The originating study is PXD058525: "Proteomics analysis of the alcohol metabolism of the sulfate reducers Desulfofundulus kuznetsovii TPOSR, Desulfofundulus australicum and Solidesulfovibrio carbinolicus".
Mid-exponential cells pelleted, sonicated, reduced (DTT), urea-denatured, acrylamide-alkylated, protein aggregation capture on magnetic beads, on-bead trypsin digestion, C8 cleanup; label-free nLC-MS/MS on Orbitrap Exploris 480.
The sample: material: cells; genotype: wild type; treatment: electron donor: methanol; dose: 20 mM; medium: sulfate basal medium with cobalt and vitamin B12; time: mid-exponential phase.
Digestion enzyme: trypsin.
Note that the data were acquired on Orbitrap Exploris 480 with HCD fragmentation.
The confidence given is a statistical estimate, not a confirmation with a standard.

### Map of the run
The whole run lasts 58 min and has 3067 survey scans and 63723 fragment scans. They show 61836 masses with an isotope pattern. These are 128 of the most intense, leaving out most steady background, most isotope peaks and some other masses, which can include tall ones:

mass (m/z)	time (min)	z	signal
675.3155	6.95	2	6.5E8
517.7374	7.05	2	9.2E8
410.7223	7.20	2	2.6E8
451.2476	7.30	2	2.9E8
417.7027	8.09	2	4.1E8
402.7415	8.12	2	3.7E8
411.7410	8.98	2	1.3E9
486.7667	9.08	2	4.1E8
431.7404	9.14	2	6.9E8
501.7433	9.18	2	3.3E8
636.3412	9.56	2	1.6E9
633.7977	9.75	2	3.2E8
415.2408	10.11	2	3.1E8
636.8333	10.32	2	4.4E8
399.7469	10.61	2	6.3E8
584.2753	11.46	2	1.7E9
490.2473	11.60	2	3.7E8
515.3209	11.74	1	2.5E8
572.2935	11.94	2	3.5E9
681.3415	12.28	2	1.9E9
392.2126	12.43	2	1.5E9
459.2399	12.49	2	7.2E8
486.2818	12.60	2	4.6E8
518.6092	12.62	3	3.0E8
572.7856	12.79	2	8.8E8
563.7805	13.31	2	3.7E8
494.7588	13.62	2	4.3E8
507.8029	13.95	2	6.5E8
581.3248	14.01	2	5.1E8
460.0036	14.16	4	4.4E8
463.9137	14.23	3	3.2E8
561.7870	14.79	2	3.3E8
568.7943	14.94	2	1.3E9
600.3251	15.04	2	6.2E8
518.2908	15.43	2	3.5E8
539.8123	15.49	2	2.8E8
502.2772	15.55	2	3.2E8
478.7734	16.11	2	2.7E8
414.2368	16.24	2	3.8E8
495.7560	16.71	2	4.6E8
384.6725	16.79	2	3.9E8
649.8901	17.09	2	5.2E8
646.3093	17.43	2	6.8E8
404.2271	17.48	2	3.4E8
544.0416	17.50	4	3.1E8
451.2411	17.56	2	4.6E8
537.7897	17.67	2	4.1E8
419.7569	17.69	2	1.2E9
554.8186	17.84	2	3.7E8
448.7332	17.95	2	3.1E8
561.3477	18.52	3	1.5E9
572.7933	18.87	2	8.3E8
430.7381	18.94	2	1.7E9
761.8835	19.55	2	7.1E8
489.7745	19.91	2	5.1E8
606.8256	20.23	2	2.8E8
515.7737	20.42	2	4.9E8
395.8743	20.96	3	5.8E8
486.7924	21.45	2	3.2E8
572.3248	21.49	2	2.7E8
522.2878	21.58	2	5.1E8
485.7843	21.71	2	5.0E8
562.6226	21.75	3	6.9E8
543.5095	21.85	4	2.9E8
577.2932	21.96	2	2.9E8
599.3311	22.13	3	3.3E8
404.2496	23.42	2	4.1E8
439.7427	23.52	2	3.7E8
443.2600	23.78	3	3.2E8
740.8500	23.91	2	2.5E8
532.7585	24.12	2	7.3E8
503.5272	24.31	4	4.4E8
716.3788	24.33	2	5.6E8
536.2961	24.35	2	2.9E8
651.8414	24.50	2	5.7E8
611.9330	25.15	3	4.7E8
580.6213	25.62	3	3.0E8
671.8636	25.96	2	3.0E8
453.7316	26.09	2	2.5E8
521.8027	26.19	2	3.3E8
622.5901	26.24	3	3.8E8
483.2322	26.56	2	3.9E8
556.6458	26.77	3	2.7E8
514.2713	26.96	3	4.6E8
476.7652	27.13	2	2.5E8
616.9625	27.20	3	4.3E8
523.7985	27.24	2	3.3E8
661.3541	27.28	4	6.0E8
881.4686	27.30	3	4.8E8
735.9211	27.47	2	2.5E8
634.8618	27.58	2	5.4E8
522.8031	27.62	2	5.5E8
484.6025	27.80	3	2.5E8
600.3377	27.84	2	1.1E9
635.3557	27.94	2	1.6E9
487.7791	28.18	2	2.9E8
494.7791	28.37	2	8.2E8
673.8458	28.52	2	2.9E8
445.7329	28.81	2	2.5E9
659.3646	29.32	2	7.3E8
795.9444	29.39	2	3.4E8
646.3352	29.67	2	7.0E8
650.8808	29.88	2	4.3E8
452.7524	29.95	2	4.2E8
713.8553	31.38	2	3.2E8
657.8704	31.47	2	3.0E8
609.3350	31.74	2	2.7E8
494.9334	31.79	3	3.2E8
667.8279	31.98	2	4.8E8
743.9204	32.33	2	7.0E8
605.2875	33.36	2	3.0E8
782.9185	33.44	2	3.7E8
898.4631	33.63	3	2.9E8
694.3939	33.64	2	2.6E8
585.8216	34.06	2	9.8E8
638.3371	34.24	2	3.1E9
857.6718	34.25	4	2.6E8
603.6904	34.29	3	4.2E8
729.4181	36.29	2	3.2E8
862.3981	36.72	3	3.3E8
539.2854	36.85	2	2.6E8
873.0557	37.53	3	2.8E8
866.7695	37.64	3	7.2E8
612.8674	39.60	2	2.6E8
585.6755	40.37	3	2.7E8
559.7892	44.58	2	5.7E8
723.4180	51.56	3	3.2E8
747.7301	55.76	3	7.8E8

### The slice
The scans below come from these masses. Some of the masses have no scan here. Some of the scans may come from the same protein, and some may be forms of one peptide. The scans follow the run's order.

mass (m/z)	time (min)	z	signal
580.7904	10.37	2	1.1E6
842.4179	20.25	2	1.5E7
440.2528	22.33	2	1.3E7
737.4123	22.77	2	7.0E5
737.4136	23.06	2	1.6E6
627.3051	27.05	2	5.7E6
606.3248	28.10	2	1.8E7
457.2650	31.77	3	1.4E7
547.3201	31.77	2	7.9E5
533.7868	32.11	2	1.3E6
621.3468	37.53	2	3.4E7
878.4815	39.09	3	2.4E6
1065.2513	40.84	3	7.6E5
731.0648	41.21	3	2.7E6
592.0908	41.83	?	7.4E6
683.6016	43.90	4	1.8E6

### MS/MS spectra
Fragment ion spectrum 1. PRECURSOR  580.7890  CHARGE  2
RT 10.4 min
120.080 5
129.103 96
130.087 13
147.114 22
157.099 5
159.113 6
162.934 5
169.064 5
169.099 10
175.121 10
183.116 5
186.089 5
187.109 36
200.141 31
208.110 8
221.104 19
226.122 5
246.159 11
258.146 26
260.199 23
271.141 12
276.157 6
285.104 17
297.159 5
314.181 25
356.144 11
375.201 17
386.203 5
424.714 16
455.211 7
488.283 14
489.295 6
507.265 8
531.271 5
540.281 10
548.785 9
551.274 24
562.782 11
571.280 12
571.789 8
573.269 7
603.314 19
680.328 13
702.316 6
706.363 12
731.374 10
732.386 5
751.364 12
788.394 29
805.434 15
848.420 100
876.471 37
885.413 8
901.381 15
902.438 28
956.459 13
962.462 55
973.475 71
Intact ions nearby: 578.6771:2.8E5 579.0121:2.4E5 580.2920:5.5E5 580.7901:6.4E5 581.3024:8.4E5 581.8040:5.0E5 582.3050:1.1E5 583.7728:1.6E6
Peak assignments: 147.114 -> y1 | 260.199 -> y2 | 706.363 -> y6 | 805.434 -> y7 | 876.471 -> y8 | 507.265 -> y9++ | 285.104 -> b2 | 356.144 -> b3 | 455.211 -> b4 | 901.381 -> b8 | 129.103 -> y1-H2O | 130.087 -> y1-NH3 | 221.104 -> b2-CH4SO | 571.789 -> precursor-H2O++
Rank 1: M[Oxidation]HAVTETDIK - 99%
From: Phosphoribosylaminoimidazole-succinocarboxamide synthase (purC, A0A4P6HLR6, Solidesulfovibrio carbinolicus)

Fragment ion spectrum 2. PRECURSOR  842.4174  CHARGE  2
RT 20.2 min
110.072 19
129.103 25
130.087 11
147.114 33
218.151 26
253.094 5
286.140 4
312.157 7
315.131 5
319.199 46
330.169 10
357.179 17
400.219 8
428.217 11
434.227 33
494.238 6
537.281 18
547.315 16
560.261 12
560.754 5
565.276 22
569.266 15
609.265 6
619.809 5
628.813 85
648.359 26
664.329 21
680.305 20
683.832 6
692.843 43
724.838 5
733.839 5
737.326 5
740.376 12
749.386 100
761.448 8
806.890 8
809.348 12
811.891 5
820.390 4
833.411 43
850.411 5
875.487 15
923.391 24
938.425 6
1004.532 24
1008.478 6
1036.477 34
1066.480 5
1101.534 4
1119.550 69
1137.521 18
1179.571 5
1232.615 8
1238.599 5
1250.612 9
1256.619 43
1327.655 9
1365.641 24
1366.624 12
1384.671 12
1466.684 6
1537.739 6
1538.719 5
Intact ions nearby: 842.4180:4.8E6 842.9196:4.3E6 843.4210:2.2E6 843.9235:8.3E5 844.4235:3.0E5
Peak assignments: 147.114 -> y1 | 218.151 -> y2 | 319.199 -> y3 | 434.227 -> y4 | 547.315 -> y5 | 648.359 -> y6 | 761.448 -> y7 | 875.487 -> y8 | 1004.532 -> y9 | 1119.550 -> y10 | 1256.619 -> y11 | 628.813 -> y11++ | 1327.655 -> y12 | 664.329 -> y12++ | 1384.671 -> y13 | 692.843 -> y13++ | 749.386 -> y14++ | 357.179 -> b4 | 428.217 -> b5 | 565.276 -> b6 | 680.305 -> b7 | 809.348 -> b8 | 923.391 -> b9 | 1036.477 -> b10 | 1137.521 -> b11 | 569.266 -> b11++ | 1250.612 -> b12 | 1365.641 -> b13 | 1466.684 -> b14 | 733.839 -> b14++ | 129.103 -> y1-H2O | 130.087 -> y1-NH3 | 1238.599 -> y11-H2O | 619.809 -> y11-H2O++ | 683.832 -> y13-H2O++ | 740.376 -> y14-H2O++ | 560.261 -> b11-H2O++ | 560.754 -> b11-NH3++ | 724.838 -> b14-H2O++ | 400.219 -> a5 | 537.281 -> a6 | 1008.478 -> a10 | 833.411 -> precursor-H2O++ | 253.094 -> int(HD) | 286.140 -> int(DLG) | 312.157 -> int(TLD-H2O) | 330.169 -> int(TLD) | 110.072 -> imm H
Rank 1: ADLGAHDENITLDTAK - 99%
From: Phosphoribosylaminoimidazole-succinocarboxamide synthase (purC, A0A4P6HLR6, Solidesulfovibrio carbinolicus)

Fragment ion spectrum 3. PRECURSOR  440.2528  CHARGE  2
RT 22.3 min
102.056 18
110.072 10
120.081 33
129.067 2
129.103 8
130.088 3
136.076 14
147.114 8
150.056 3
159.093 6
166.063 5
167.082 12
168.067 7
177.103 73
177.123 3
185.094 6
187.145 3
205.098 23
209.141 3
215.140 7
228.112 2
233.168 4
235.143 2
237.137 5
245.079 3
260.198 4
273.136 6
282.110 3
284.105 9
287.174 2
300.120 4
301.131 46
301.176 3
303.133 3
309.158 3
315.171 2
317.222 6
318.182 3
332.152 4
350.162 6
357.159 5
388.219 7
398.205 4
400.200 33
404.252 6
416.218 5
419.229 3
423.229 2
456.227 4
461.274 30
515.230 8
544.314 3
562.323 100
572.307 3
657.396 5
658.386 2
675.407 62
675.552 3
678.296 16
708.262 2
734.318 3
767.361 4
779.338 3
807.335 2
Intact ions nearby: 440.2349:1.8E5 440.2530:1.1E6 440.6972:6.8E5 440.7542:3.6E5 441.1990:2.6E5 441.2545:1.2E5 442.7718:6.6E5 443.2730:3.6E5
Peak assignments: 147.114 -> y1 | 260.198 -> y2 | 317.222 -> y3 | 404.252 -> y4 | 461.274 -> y5 | 562.323 -> y6 | 675.407 -> y7 | 205.098 -> b2 | 318.182 -> b3 | 419.229 -> b4 | 129.103 -> y1-H2O | 130.088 -> y1-NH3 | 544.314 -> y6-H2O | 657.396 -> y7-H2O | 658.386 -> y7-NH3 | 177.103 -> a2 | 187.145 -> int(IT-CO) | 215.140 -> int(IT) | 303.133 -> int(TGSG) | 120.081 -> imm F
Rank 1: GFITGSGLK - 99%
From: Phosphoribosylaminoimidazole-succinocarboxamide synthase (purC, A0A4P6HLR6, Solidesulfovibrio carbinolicus)

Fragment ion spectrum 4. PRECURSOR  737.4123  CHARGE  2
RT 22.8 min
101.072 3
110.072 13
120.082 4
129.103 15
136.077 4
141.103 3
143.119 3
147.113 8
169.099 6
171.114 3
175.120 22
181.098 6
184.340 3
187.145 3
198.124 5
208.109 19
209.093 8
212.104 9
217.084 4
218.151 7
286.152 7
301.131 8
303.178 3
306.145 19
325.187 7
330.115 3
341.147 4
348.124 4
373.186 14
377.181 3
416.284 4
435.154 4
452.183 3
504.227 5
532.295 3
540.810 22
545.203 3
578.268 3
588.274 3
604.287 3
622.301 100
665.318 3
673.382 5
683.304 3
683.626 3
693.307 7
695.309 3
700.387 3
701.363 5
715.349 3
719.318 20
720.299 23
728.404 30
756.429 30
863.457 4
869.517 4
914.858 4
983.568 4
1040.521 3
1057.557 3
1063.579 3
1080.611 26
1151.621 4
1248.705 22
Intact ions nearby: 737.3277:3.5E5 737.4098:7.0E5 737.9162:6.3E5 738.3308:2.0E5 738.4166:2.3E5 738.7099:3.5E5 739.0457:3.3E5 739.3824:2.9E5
Peak assignments: 147.113 -> y1 | 218.151 -> y2 | 416.284 -> y4 | 756.429 -> y7 | 869.517 -> y8 | 983.568 -> y9 | 1080.611 -> y10 | 540.810 -> y10++ | 1248.705 -> y12 | 673.382 -> y13++ | 129.103 -> y1-H2O | 1063.579 -> y10-NH3 | 532.295 -> y10-NH3++ | 208.109 -> b2-H2O | 209.093 -> b2-NH3 | 306.145 -> b3-NH3 | 377.181 -> b4-NH3 | 588.274 -> b6-NH3 | 700.387 -> b7-H2O | 701.363 -> b7-NH3 | 1040.521 -> b10-H2O | 101.072 -> a1 | 198.124 -> a2 | 728.404 -> precursor-H2O++ | 141.103 -> int(PA-CO) | 143.119 -> int(VA-CO) | 169.099 -> int(PA) | 171.114 -> int(VA) | 212.104 -> int(PN) | 325.187 -> int(PNL) | 341.147 -> int(PQD)
Rank 1: QPPAPNLPQDVVAK - 99%
From: Phosphoribosylaminoimidazole-succinocarboxamide synthase (purC, A0A4P6HLR6, Solidesulfovibrio carbinolicus)

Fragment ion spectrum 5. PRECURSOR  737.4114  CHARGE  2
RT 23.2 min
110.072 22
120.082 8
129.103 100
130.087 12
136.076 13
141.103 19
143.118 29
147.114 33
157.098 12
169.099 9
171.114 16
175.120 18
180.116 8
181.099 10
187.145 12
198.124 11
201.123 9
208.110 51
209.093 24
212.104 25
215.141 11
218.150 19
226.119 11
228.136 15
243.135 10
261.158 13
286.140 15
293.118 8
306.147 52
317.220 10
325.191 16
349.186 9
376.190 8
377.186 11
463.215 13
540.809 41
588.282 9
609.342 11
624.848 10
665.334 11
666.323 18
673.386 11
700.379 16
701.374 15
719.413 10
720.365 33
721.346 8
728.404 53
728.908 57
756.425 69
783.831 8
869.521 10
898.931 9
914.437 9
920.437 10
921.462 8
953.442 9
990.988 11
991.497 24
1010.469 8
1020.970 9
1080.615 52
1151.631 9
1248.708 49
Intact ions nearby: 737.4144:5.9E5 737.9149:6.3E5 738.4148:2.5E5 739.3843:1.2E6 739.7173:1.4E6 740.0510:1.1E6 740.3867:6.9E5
The same precursor as scan 4 and at about the same time. Shared peaks include scan 4's y1, y2, y7, y8, y10, y10++, y12 and y13++.
Peak assignments: 147.114 -> y1 | 218.150 -> y2 | 317.220 -> y3 | 756.425 -> y7 | 869.521 -> y8 | 1080.615 -> y10 | 540.809 -> y10++ | 1151.631 -> y11 | 1248.708 -> y12 | 624.848 -> y12++ | 673.386 -> y13++ | 226.119 -> b2 | 129.103 -> y1-H2O | 130.087 -> y1-NH3 | 201.123 -> y2-NH3 | 208.110 -> b2-H2O | 209.093 -> b2-NH3 | 306.147 -> b3-NH3 | 377.186 -> b4-NH3 | 588.282 -> b6-NH3 | 700.379 -> b7-H2O | 701.374 -> b7-NH3 | 198.124 -> a2 | 728.404 -> precursor-H2O++ | 728.908 -> precursor-NH3++ | 141.103 -> int(PA-CO) | 143.118 -> int(VA-CO) | 169.099 -> int(PA) | 171.114 -> int(VA) | 212.104 -> int(PN) | 228.136 -> int(NL) | 325.191 -> int(PNL)
Rank 1: QPPAPNLPQDVVAK - 99%
From: Phosphoribosylaminoimidazole-succinocarboxamide synthase (purC, A0A4P6HLR6, Solidesulfovibrio carbinolicus)

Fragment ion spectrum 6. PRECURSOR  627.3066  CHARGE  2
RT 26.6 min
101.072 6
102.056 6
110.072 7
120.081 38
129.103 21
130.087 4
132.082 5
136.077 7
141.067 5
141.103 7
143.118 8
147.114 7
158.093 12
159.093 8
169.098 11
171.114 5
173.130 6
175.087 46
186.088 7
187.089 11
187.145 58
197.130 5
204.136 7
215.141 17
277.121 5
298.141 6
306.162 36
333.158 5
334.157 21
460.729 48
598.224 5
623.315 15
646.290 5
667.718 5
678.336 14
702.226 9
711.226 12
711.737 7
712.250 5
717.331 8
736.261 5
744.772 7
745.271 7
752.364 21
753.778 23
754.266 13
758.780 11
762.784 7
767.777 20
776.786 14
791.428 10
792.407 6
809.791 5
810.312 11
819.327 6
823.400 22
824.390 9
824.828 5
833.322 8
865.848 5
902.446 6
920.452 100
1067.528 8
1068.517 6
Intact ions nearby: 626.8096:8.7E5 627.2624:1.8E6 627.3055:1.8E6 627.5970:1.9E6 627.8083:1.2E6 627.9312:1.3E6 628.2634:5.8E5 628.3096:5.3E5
Peak assignments: 147.114 -> y1 | 204.136 -> y2 | 623.315 -> y6 | 752.364 -> y7 | 823.400 -> y8 | 920.452 -> y9 | 460.729 -> y9++ | 334.157 -> b2 | 129.103 -> y1-H2O | 130.087 -> y1-NH3 | 902.446 -> y9-H2O | 306.162 -> a2 | 298.141 -> int(PAE) | 646.290 -> int(PAEGYQ) | 101.072 -> imm Q | 102.056 -> imm E | 120.081 -> imm F | 136.077 -> imm Y | 159.093 -> imm W
Rank 1: FWPAEGYQAGK - 99%
From: Phosphoribosylaminoimidazole-succinocarboxamide synthase (purC, A0A4P6HLR6, Solidesulfovibrio carbinolicus)

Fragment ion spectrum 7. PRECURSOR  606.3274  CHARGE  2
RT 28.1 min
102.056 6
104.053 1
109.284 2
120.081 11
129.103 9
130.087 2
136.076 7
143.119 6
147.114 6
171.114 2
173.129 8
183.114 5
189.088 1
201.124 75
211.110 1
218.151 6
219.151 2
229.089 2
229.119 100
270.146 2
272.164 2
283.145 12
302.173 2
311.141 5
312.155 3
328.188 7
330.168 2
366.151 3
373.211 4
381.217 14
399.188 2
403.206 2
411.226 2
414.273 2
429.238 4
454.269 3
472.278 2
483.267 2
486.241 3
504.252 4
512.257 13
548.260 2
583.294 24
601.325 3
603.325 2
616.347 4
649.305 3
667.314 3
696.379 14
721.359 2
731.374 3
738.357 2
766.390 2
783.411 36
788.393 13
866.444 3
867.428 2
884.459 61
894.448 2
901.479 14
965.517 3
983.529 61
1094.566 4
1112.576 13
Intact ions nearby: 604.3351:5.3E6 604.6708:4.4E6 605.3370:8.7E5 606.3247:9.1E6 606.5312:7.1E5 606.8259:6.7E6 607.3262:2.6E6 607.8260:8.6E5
Peak assignments: 147.114 -> y1 | 218.151 -> y2 | 381.217 -> y3 | 512.257 -> y4 | 583.294 -> y5 | 696.379 -> y6 | 783.411 -> y7 | 884.459 -> y8 | 983.529 -> y9 | 1112.576 -> y10 | 229.119 -> b2 | 328.188 -> b3 | 429.238 -> b4 | 129.103 -> y1-H2O | 130.087 -> y1-NH3 | 766.390 -> y7-NH3 | 866.444 -> y8-H2O | 867.428 -> y8-NH3 | 965.517 -> y9-H2O | 483.267 -> y9-H2O++ | 1094.566 -> y10-H2O | 211.110 -> b2-H2O | 411.226 -> b4-H2O | 201.124 -> a2 | 189.088 -> int(TS) | 272.164 -> int(SLA) | 302.173 -> int(TSL) | 312.155 -> int(EVT-H2O) | 330.168 -> int(EVT) | 366.151 -> int(AMY) | 373.211 -> int(TSLA) | 403.206 -> int(SLAM) | 102.056 -> imm E | 104.053 -> imm M | 136.076 -> imm Y
Rank 1: VEVTSLAMYAK - 99%
From: Phosphoribosylaminoimidazole-succinocarboxamide synthase (purC, A0A4P6HLR6, Solidesulfovibrio carbinolicus)
Likely also present: FYLGDAEAVAR/2 at m/z 606.31, with 311.141 -> b2 | 616.347 -> y6 | 667.314 -> b6 | 731.374 -> y7 | 788.393 -> y8 | 901.479 -> y9

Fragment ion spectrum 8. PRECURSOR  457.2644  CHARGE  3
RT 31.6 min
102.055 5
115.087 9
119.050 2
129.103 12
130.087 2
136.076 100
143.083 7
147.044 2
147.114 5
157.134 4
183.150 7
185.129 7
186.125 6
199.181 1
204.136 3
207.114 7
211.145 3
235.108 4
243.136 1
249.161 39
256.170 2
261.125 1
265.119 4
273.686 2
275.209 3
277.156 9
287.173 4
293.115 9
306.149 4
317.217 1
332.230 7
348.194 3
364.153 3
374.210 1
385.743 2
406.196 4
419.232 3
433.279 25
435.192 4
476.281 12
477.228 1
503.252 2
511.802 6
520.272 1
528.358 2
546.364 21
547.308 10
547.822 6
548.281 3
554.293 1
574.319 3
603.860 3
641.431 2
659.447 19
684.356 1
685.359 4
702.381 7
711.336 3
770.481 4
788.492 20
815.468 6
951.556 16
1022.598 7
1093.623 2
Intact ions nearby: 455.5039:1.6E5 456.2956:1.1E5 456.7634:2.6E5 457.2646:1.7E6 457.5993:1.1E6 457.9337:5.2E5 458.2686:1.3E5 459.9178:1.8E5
Peak assignments: 147.114 -> y1 | 275.209 -> y2 | 332.230 -> y3 | 433.279 -> y4 | 546.364 -> y5 | 273.686 -> y5++ | 659.447 -> y6 | 788.492 -> y7 | 951.556 -> y8 | 476.281 -> y8++ | 1022.598 -> y9 | 511.802 -> y9++ | 1093.623 -> y10 | 603.860 -> y11++ | 277.156 -> b2 | 348.194 -> b3 | 419.232 -> b4 | 711.336 -> b6 | 129.103 -> y1-H2O | 130.087 -> y1-NH3 | 528.358 -> y5-H2O | 641.431 -> y6-H2O | 770.481 -> y7-H2O | 385.743 -> y7-H2O++ | 249.161 -> a2 | 115.087 -> int(AA-CO) | 143.083 -> int(AA) | 157.134 -> int(LA-CO) | 185.129 -> int(LA) | 186.125 -> int(GK) | 207.114 -> int(AY-CO) | 235.108 -> int(AY) | 243.136 -> int(EL) | 265.119 -> int(YE-CO) | 287.173 -> int(TGK) | 293.115 -> int(YE) | 306.149 -> int(AAY) | 364.153 -> int(AYE) | 406.196 -> int(YEL) | 435.192 -> int(AAYE) | 102.055 -> imm E | 136.076 -> imm Y
Rank 1: YLAAYELLTGKK - 99%
From: Phosphoribosylaminoimidazole-succinocarboxamide synthase (purC, A0A4P6HLR6, Solidesulfovibrio carbinolicus)

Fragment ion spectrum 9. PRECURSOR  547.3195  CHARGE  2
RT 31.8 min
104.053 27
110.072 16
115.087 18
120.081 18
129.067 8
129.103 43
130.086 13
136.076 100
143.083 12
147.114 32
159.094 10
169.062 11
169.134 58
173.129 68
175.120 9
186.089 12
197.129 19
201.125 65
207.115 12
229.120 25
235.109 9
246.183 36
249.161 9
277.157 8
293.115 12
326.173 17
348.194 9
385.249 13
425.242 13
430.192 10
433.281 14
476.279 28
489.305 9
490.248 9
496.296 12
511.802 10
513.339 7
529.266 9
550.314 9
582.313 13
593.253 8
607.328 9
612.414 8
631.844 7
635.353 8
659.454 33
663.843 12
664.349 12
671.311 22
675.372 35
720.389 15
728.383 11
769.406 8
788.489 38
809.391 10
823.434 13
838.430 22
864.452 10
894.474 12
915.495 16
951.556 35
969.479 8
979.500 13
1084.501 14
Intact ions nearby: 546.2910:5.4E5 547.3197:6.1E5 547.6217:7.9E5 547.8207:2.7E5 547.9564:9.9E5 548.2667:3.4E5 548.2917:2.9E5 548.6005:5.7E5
Against scan 8, the neutral mass is about 276.15 Da lighter. The two peak together, so the shorter may have broken off the longer in the ion source. Recurring here: that scan's y1, y4, y6, y7, y8, y8++ and y9++. Shifted by that mass: scan 8's b4 to 143.083 (b2 here).
Peak assignments: 147.114 -> y1 | 433.281 -> y4 | 659.454 -> y6 | 788.489 -> y7 | 951.556 -> y8 | 476.279 -> y8++ | 511.802 -> y9++ | 143.083 -> b2 | 129.103 -> y1-H2O | 130.086 -> y1-NH3 | 115.087 -> a2 | 385.249 -> int(LLTG) | 136.076 -> imm Y
Rank 1: AAYELLTGKK - 99%
From: Phosphoribosylaminoimidazole-succinocarboxamide synthase (purC, A0A4P6HLR6, Solidesulfovibrio carbinolicus)

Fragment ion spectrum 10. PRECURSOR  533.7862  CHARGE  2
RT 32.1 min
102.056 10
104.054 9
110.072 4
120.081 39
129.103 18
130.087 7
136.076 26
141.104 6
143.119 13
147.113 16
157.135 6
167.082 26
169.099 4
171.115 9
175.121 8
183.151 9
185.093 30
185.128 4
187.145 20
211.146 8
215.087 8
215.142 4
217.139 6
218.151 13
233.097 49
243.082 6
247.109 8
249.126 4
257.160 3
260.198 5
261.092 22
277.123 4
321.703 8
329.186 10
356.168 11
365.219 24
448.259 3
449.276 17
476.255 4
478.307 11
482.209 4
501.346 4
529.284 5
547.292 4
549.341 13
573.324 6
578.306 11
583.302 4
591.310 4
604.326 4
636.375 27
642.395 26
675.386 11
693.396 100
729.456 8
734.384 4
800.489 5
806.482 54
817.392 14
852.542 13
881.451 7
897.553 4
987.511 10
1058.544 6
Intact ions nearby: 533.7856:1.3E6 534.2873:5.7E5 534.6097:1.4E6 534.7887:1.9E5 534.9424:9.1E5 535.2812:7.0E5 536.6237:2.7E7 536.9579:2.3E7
Peak assignments: 147.113 -> y1 | 218.151 -> y2 | 365.219 -> y3 | 478.307 -> y4 | 549.341 -> y5 | 636.375 -> y6 | 693.396 -> y7 | 806.482 -> y8 | 261.092 -> b2 | 129.103 -> y1-H2O | 130.087 -> y1-NH3 | 675.386 -> y7-H2O | 243.082 -> b2-H2O | 356.168 -> b3-H2O | 102.056 -> a1 | 233.097 -> a2 | 143.119 -> int(LG-CO) | 157.135 -> int(AL-CO) | 171.115 -> int(LG) | 185.128 -> int(AL) | 329.186 -> int(LGSA) | 104.054 -> imm M | 120.081 -> imm F
Rank 1: EMLGSALFAK - 99%
From: Phosphoribosylaminoimidazole-succinocarboxamide synthase (purC, A0A4P6HLR6, Solidesulfovibrio carbinolicus)

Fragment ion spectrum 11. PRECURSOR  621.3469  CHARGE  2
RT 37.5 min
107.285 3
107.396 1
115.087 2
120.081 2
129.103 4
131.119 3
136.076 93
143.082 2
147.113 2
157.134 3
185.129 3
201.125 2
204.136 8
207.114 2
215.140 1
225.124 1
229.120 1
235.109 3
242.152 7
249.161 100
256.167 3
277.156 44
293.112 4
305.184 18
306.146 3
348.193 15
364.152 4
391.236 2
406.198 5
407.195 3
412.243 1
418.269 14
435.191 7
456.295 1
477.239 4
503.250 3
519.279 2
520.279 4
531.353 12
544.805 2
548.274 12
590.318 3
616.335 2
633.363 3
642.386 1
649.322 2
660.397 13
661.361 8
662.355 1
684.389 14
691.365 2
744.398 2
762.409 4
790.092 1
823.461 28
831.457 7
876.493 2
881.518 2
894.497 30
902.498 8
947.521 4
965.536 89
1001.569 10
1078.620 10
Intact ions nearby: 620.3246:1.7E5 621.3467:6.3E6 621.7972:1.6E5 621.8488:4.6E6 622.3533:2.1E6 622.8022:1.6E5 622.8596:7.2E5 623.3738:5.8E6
Compared with scan 8, the neutral mass is about 128.09 Da lighter. Recurring here: that scan's b2, b3 and y1. Moved by the same mass: scan 8's y3 to 204.136 (y2 here), y4 to 305.184 (y3 here), y5 to 418.269 (y4 here), y6 to 531.353 (y5 here), y7 to 660.397 (y6 here).
Peak assignments: 147.113 -> y1 | 204.136 -> y2 | 305.184 -> y3 | 418.269 -> y4 | 531.353 -> y5 | 660.397 -> y6 | 823.461 -> y7 | 894.497 -> y8 | 965.536 -> y9 | 1078.620 -> y10 | 277.156 -> b2 | 348.193 -> b3 | 129.103 -> y1-H2O | 642.386 -> y6-H2O | 876.493 -> y8-H2O | 947.521 -> y9-H2O | 249.161 -> a2 | 115.087 -> int(AA-CO) | 143.082 -> int(AA) | 157.134 -> int(LA-CO) | 185.129 -> int(LA) | 207.114 -> int(AY-CO) | 215.140 -> int(LT) | 235.109 -> int(AY) | 256.167 -> int(LAA) | 293.112 -> int(YE) | 306.146 -> int(AAY) | 364.152 -> int(AYE) | 406.198 -> int(YEL) | 435.191 -> int(AAYE) | 477.239 -> int(AYEL) | 136.076 -> imm Y
Rank 1: YLAAYELLTGK - 99%
From: Phosphoribosylaminoimidazole-succinocarboxamide synthase (purC, A0A4P6HLR6, Solidesulfovibrio carbinolicus)

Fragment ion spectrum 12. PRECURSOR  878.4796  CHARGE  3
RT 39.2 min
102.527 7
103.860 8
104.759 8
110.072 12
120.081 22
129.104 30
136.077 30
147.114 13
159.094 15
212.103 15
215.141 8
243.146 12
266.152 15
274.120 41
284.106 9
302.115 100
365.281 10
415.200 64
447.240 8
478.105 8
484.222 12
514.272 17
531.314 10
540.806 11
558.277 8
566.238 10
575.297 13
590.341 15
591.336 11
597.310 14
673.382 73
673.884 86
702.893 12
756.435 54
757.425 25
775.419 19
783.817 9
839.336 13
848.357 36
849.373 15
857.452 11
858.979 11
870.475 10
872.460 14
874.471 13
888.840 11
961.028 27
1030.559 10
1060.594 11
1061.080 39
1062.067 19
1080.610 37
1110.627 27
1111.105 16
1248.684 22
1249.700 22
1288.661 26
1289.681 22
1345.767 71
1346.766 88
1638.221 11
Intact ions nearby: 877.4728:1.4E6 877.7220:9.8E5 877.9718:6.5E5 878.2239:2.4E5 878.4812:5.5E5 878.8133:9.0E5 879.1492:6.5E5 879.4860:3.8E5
Against scan 4, the neutral mass is about 1159.61 Da heavier. Recurring here: scan 4's y1, y7, y10, y10++, y12 and y13++.
Peak assignments: 147.114 -> y1 | 531.314 -> y5 | 756.435 -> y7 | 1080.610 -> y10 | 540.806 -> y10++ | 1248.684 -> y12 | 1345.767 -> y13 | 673.382 -> y13++ | 1060.594 -> y20++ | 302.115 -> b2 | 415.200 -> b3 | 514.272 -> b4 | 1288.661 -> b11 | 129.104 -> y1-H2O | 284.106 -> b2-H2O | 274.120 -> a2 | 872.460 -> precursor-H2O+++ | 212.103 -> int(PN) | 243.146 -> int(NK) | 266.152 -> int(PPA) | 447.240 -> int(GFNK) | 120.081 -> imm F | 159.094 -> imm W | 673.884 -> y13++ isotope | 1346.766 -> y13 isotope
Rank 1: DWLVSIGFNKQPPAPNLPQDVVAK - 90%
From: Phosphoribosylaminoimidazole-succinocarboxamide synthase (purC, A0A4P6HLR6, Solidesulfovibrio carbinolicus)

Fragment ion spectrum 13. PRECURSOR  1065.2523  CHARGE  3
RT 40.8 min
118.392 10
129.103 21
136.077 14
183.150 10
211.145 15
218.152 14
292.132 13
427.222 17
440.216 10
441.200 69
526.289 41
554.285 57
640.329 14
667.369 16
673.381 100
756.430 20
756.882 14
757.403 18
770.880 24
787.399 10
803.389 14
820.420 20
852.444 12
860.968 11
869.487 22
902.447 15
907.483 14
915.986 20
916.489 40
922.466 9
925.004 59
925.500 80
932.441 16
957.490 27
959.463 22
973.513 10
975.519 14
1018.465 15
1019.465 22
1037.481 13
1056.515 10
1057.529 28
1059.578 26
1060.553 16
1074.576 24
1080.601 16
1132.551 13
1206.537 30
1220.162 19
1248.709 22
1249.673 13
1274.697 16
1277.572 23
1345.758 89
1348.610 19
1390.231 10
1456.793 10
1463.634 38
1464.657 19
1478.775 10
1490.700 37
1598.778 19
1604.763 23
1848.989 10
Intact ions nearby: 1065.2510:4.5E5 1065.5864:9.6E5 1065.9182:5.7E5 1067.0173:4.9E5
Relative to scan 12, the neutral mass is about 560.32 Da heavier. Shared peaks include that scan's y7, y10, y12, y13 and y13++. Moved by the same mass: scan 12's b3 to 975.519 (b7 here), b4 to 1074.576 (b8 here), b11 to 1848.989 (b15 here).
Peak assignments: 218.152 -> y2 | 756.430 -> y7 | 1080.601 -> y10 | 1248.709 -> y12 | 1345.758 -> y13 | 673.381 -> y13++ | 292.132 -> b2 | 975.519 -> b7 | 1074.576 -> b8 | 1274.697 -> b10 | 1478.775 -> b12 | 860.968 -> b14++ | 1848.989 -> b15 | 925.004 -> b15++ | 973.513 -> b16++ | 129.103 -> y1-H2O | 1456.793 -> y14-NH3 | 957.490 -> b7-H2O | 1057.529 -> b8-NH3 | 852.444 -> b14-NH3++ | 915.986 -> b15-H2O++ | 916.489 -> b15-NH3++ | 1059.578 -> precursor-NH3+++ | 183.150 -> int(LP-CO) | 211.145 -> int(LP) | 440.216 -> int(PQDV) | 136.077 -> imm Y | 925.500 -> b15++ isotope
Rank 1: QYLRDWLVSIGFNKQPPAPNLPQDVVAK - 90%
From: Phosphoribosylaminoimidazole-succinocarboxamide synthase (purC, A0A4P6HLR6, Solidesulfovibrio carbinolicus)

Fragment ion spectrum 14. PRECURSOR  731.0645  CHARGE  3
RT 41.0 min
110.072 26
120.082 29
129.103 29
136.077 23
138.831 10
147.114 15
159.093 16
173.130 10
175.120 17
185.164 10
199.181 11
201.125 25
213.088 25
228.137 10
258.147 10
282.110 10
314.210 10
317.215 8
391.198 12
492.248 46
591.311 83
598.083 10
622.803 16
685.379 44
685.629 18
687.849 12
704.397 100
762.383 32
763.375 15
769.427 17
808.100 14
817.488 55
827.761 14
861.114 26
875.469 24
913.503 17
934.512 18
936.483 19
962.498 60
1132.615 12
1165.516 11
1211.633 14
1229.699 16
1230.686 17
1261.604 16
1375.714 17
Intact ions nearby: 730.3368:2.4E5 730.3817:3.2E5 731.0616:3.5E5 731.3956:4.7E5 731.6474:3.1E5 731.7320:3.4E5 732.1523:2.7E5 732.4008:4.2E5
Peak assignments: 175.120 -> y1 | 391.198 -> y3 | 492.248 -> y4 | 591.311 -> y5 | 704.397 -> y6 | 817.488 -> y7 | 1132.615 -> y10 | 762.383 -> b6 | 875.469 -> b7 | 962.498 -> b8 | 1261.604 -> b11 | 687.849 -> b12++ | 622.803 -> b11-NH3++ | 173.130 -> int(LS-CO) | 201.125 -> int(LS) | 213.088 -> int(PD) | 314.210 -> int(SLL) | 136.077 -> imm Y
Rank 1: VRDIYDLSPDSLLLVTTDR - 99%
From: Phosphoribosylaminoimidazole-succinocarboxamide synthase (purC, A0A4P6HLR6, Solidesulfovibrio carbinolicus)

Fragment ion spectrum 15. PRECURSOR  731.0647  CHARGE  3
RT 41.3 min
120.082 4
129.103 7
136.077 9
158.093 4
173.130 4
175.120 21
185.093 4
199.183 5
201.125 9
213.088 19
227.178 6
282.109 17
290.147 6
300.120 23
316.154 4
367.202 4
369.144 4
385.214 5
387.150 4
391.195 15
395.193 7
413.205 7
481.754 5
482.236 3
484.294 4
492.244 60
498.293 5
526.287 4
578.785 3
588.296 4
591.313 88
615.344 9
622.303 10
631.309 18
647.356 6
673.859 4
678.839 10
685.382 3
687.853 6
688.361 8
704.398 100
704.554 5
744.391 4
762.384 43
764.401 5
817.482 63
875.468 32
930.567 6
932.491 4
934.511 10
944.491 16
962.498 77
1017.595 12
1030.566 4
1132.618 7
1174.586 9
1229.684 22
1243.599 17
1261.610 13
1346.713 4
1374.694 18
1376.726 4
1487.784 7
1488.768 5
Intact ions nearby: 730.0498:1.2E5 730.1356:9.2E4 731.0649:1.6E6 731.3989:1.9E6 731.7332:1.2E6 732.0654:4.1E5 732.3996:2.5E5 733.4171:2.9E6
Same precursor as scan 14 and at about the same time. Recurring here: scan 14's b12++, y1, y3, y4, y5, y6, y7 and y10.
Peak assignments: 175.120 -> y1 | 290.147 -> y2 | 391.195 -> y3 | 492.244 -> y4 | 591.313 -> y5 | 704.398 -> y6 | 817.482 -> y7 | 930.567 -> y8 | 1017.595 -> y9 | 1132.618 -> y10 | 1229.684 -> y11 | 615.344 -> y11++ | 484.294 -> b4 | 647.356 -> b5 | 762.384 -> b6 | 875.468 -> b7 | 962.498 -> b8 | 481.754 -> b8++ | 1174.586 -> b10 | 1261.610 -> b11 | 631.309 -> b11++ | 1374.694 -> b12 | 687.853 -> b12++ | 1487.784 -> b13 | 744.391 -> b13++ | 158.093 -> y1-NH3 | 764.401 -> y14-NH3++ | 944.491 -> b8-H2O | 578.785 -> b10-H2O++ | 1243.599 -> b11-H2O | 622.303 -> b11-H2O++ | 678.839 -> b12-H2O++ | 173.130 -> int(LS-CO) | 185.093 -> int(SP) | 199.183 -> int(LL-CO) | 201.125 -> int(LS) | 213.088 -> int(PD) | 227.178 -> int(LL) | 282.109 -> int(SPD-H2O) | 300.120 -> int(SPD) | 316.154 -> int(DLS) | 387.150 -> int(SPDS) | 413.205 -> int(DLSP) | 526.287 -> int(PDSLL) | 136.077 -> imm Y | 688.361 -> b12++ isotope
Rank 1: VRDIYDLSPDSLLLVTTDR - 99%
From: Phosphoribosylaminoimidazole-succinocarboxamide synthase (purC, A0A4P6HLR6, Solidesulfovibrio carbinolicus)

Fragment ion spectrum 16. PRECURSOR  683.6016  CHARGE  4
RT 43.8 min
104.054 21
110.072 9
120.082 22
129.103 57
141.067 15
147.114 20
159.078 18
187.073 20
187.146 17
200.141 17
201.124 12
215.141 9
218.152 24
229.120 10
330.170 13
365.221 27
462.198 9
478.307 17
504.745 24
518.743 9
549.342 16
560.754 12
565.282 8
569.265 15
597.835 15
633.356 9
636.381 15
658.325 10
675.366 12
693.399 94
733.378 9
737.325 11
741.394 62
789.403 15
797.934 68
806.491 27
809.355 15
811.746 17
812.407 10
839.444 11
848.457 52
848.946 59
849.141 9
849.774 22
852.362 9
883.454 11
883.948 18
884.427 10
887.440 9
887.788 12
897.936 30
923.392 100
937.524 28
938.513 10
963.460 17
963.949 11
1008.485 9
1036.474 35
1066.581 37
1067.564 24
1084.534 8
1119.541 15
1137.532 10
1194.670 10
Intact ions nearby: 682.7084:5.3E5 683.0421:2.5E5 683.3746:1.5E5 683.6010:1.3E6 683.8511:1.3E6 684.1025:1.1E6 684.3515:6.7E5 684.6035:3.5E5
Against scan 2, the neutral mass is about 1047.56 Da heavier. Recurring here: that scan's b6, b8, b9, b10, b11, b11++, y1 and y2.
Peak assignments: 147.114 -> y1 | 218.152 -> y2 | 365.221 -> y3 | 478.307 -> y4 | 549.342 -> y5 | 636.381 -> y6 | 693.399 -> y7 | 806.491 -> y8 | 937.524 -> y9 | 1066.581 -> y10 | 1194.670 -> y11 | 597.835 -> y11++ | 633.356 -> y12++ | 741.394 -> y14++ | 797.934 -> y15++ | 848.457 -> y16++ | 887.440 -> y25+++ | 187.073 -> b2 | 565.282 -> b6 | 809.355 -> b8 | 923.392 -> b9 | 462.198 -> b9++ | 1036.474 -> b10 | 518.743 -> b10++ | 1137.532 -> b11 | 569.265 -> b11++ | 897.936 -> b17++ | 963.460 -> b18++ | 129.103 -> y1-H2O | 200.141 -> y2-H2O | 201.124 -> y2-NH3 | 675.366 -> y13-NH3++ | 839.444 -> y16-H2O++ | 560.754 -> b11-NH3++ | 159.078 -> a2 | 1008.485 -> a10 | 187.146 -> int(IT-CO) | 215.141 -> int(IT) | 229.120 -> int(DL) | 330.170 -> int(TLD) | 104.054 -> imm M | 110.072 -> imm H | 120.082 -> imm F
Rank 1: ADLGAHDENITLDTAKEMLGSALFAK - 99%
From: Phosphoribosylaminoimidazole-succinocarboxamide synthase (purC, A0A4P6HLR6, Solidesulfovibrio carbinolicus)

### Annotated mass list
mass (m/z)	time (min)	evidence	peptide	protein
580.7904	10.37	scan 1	M[Oxidation]HAVTETDIK	purC
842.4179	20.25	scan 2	ADLGAHDENITLDTAK	purC
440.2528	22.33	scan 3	GFITGSGLK	purC
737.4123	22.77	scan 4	QPPAPNLPQDVVAK	purC
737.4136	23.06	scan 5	QPPAPNLPQDVVAK	purC
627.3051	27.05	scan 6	FWPAEGYQAGK	purC
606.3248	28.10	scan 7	VEVTSLAMYAK	purC
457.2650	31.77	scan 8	YLAAYELLTGKK	purC
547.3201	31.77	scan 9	AAYELLTGKK	purC
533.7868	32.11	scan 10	EMLGSALFAK	purC
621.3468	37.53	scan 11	YLAAYELLTGK	purC
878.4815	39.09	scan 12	DWLVSIGFNKQPPAPNLPQDVVAK	purC
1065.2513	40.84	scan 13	QYLRDWLVSIGFNKQPPAPNLPQDVVAK	purC
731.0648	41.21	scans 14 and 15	VRDIYDLSPDSLLLVTTDR	purC
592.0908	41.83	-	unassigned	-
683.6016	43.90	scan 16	ADLGAHDENITLDTAKEMLGSALFAK	purC

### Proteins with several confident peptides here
- Scans 1, 2, 3, 4, 5, 6, 7, 8, 9, 10, 11, 12, 13, 14, 15 and 16: 14 peptides of Phosphoribosylaminoimidazole-succinocarboxamide synthase (purC, A0A4P6HLR6, Solidesulfovibrio carbinolicus). These scans cover residues 1-10, 20-38, 116-124, 158-194, 234-244, 252-279 and 284-295 of its 297 residues.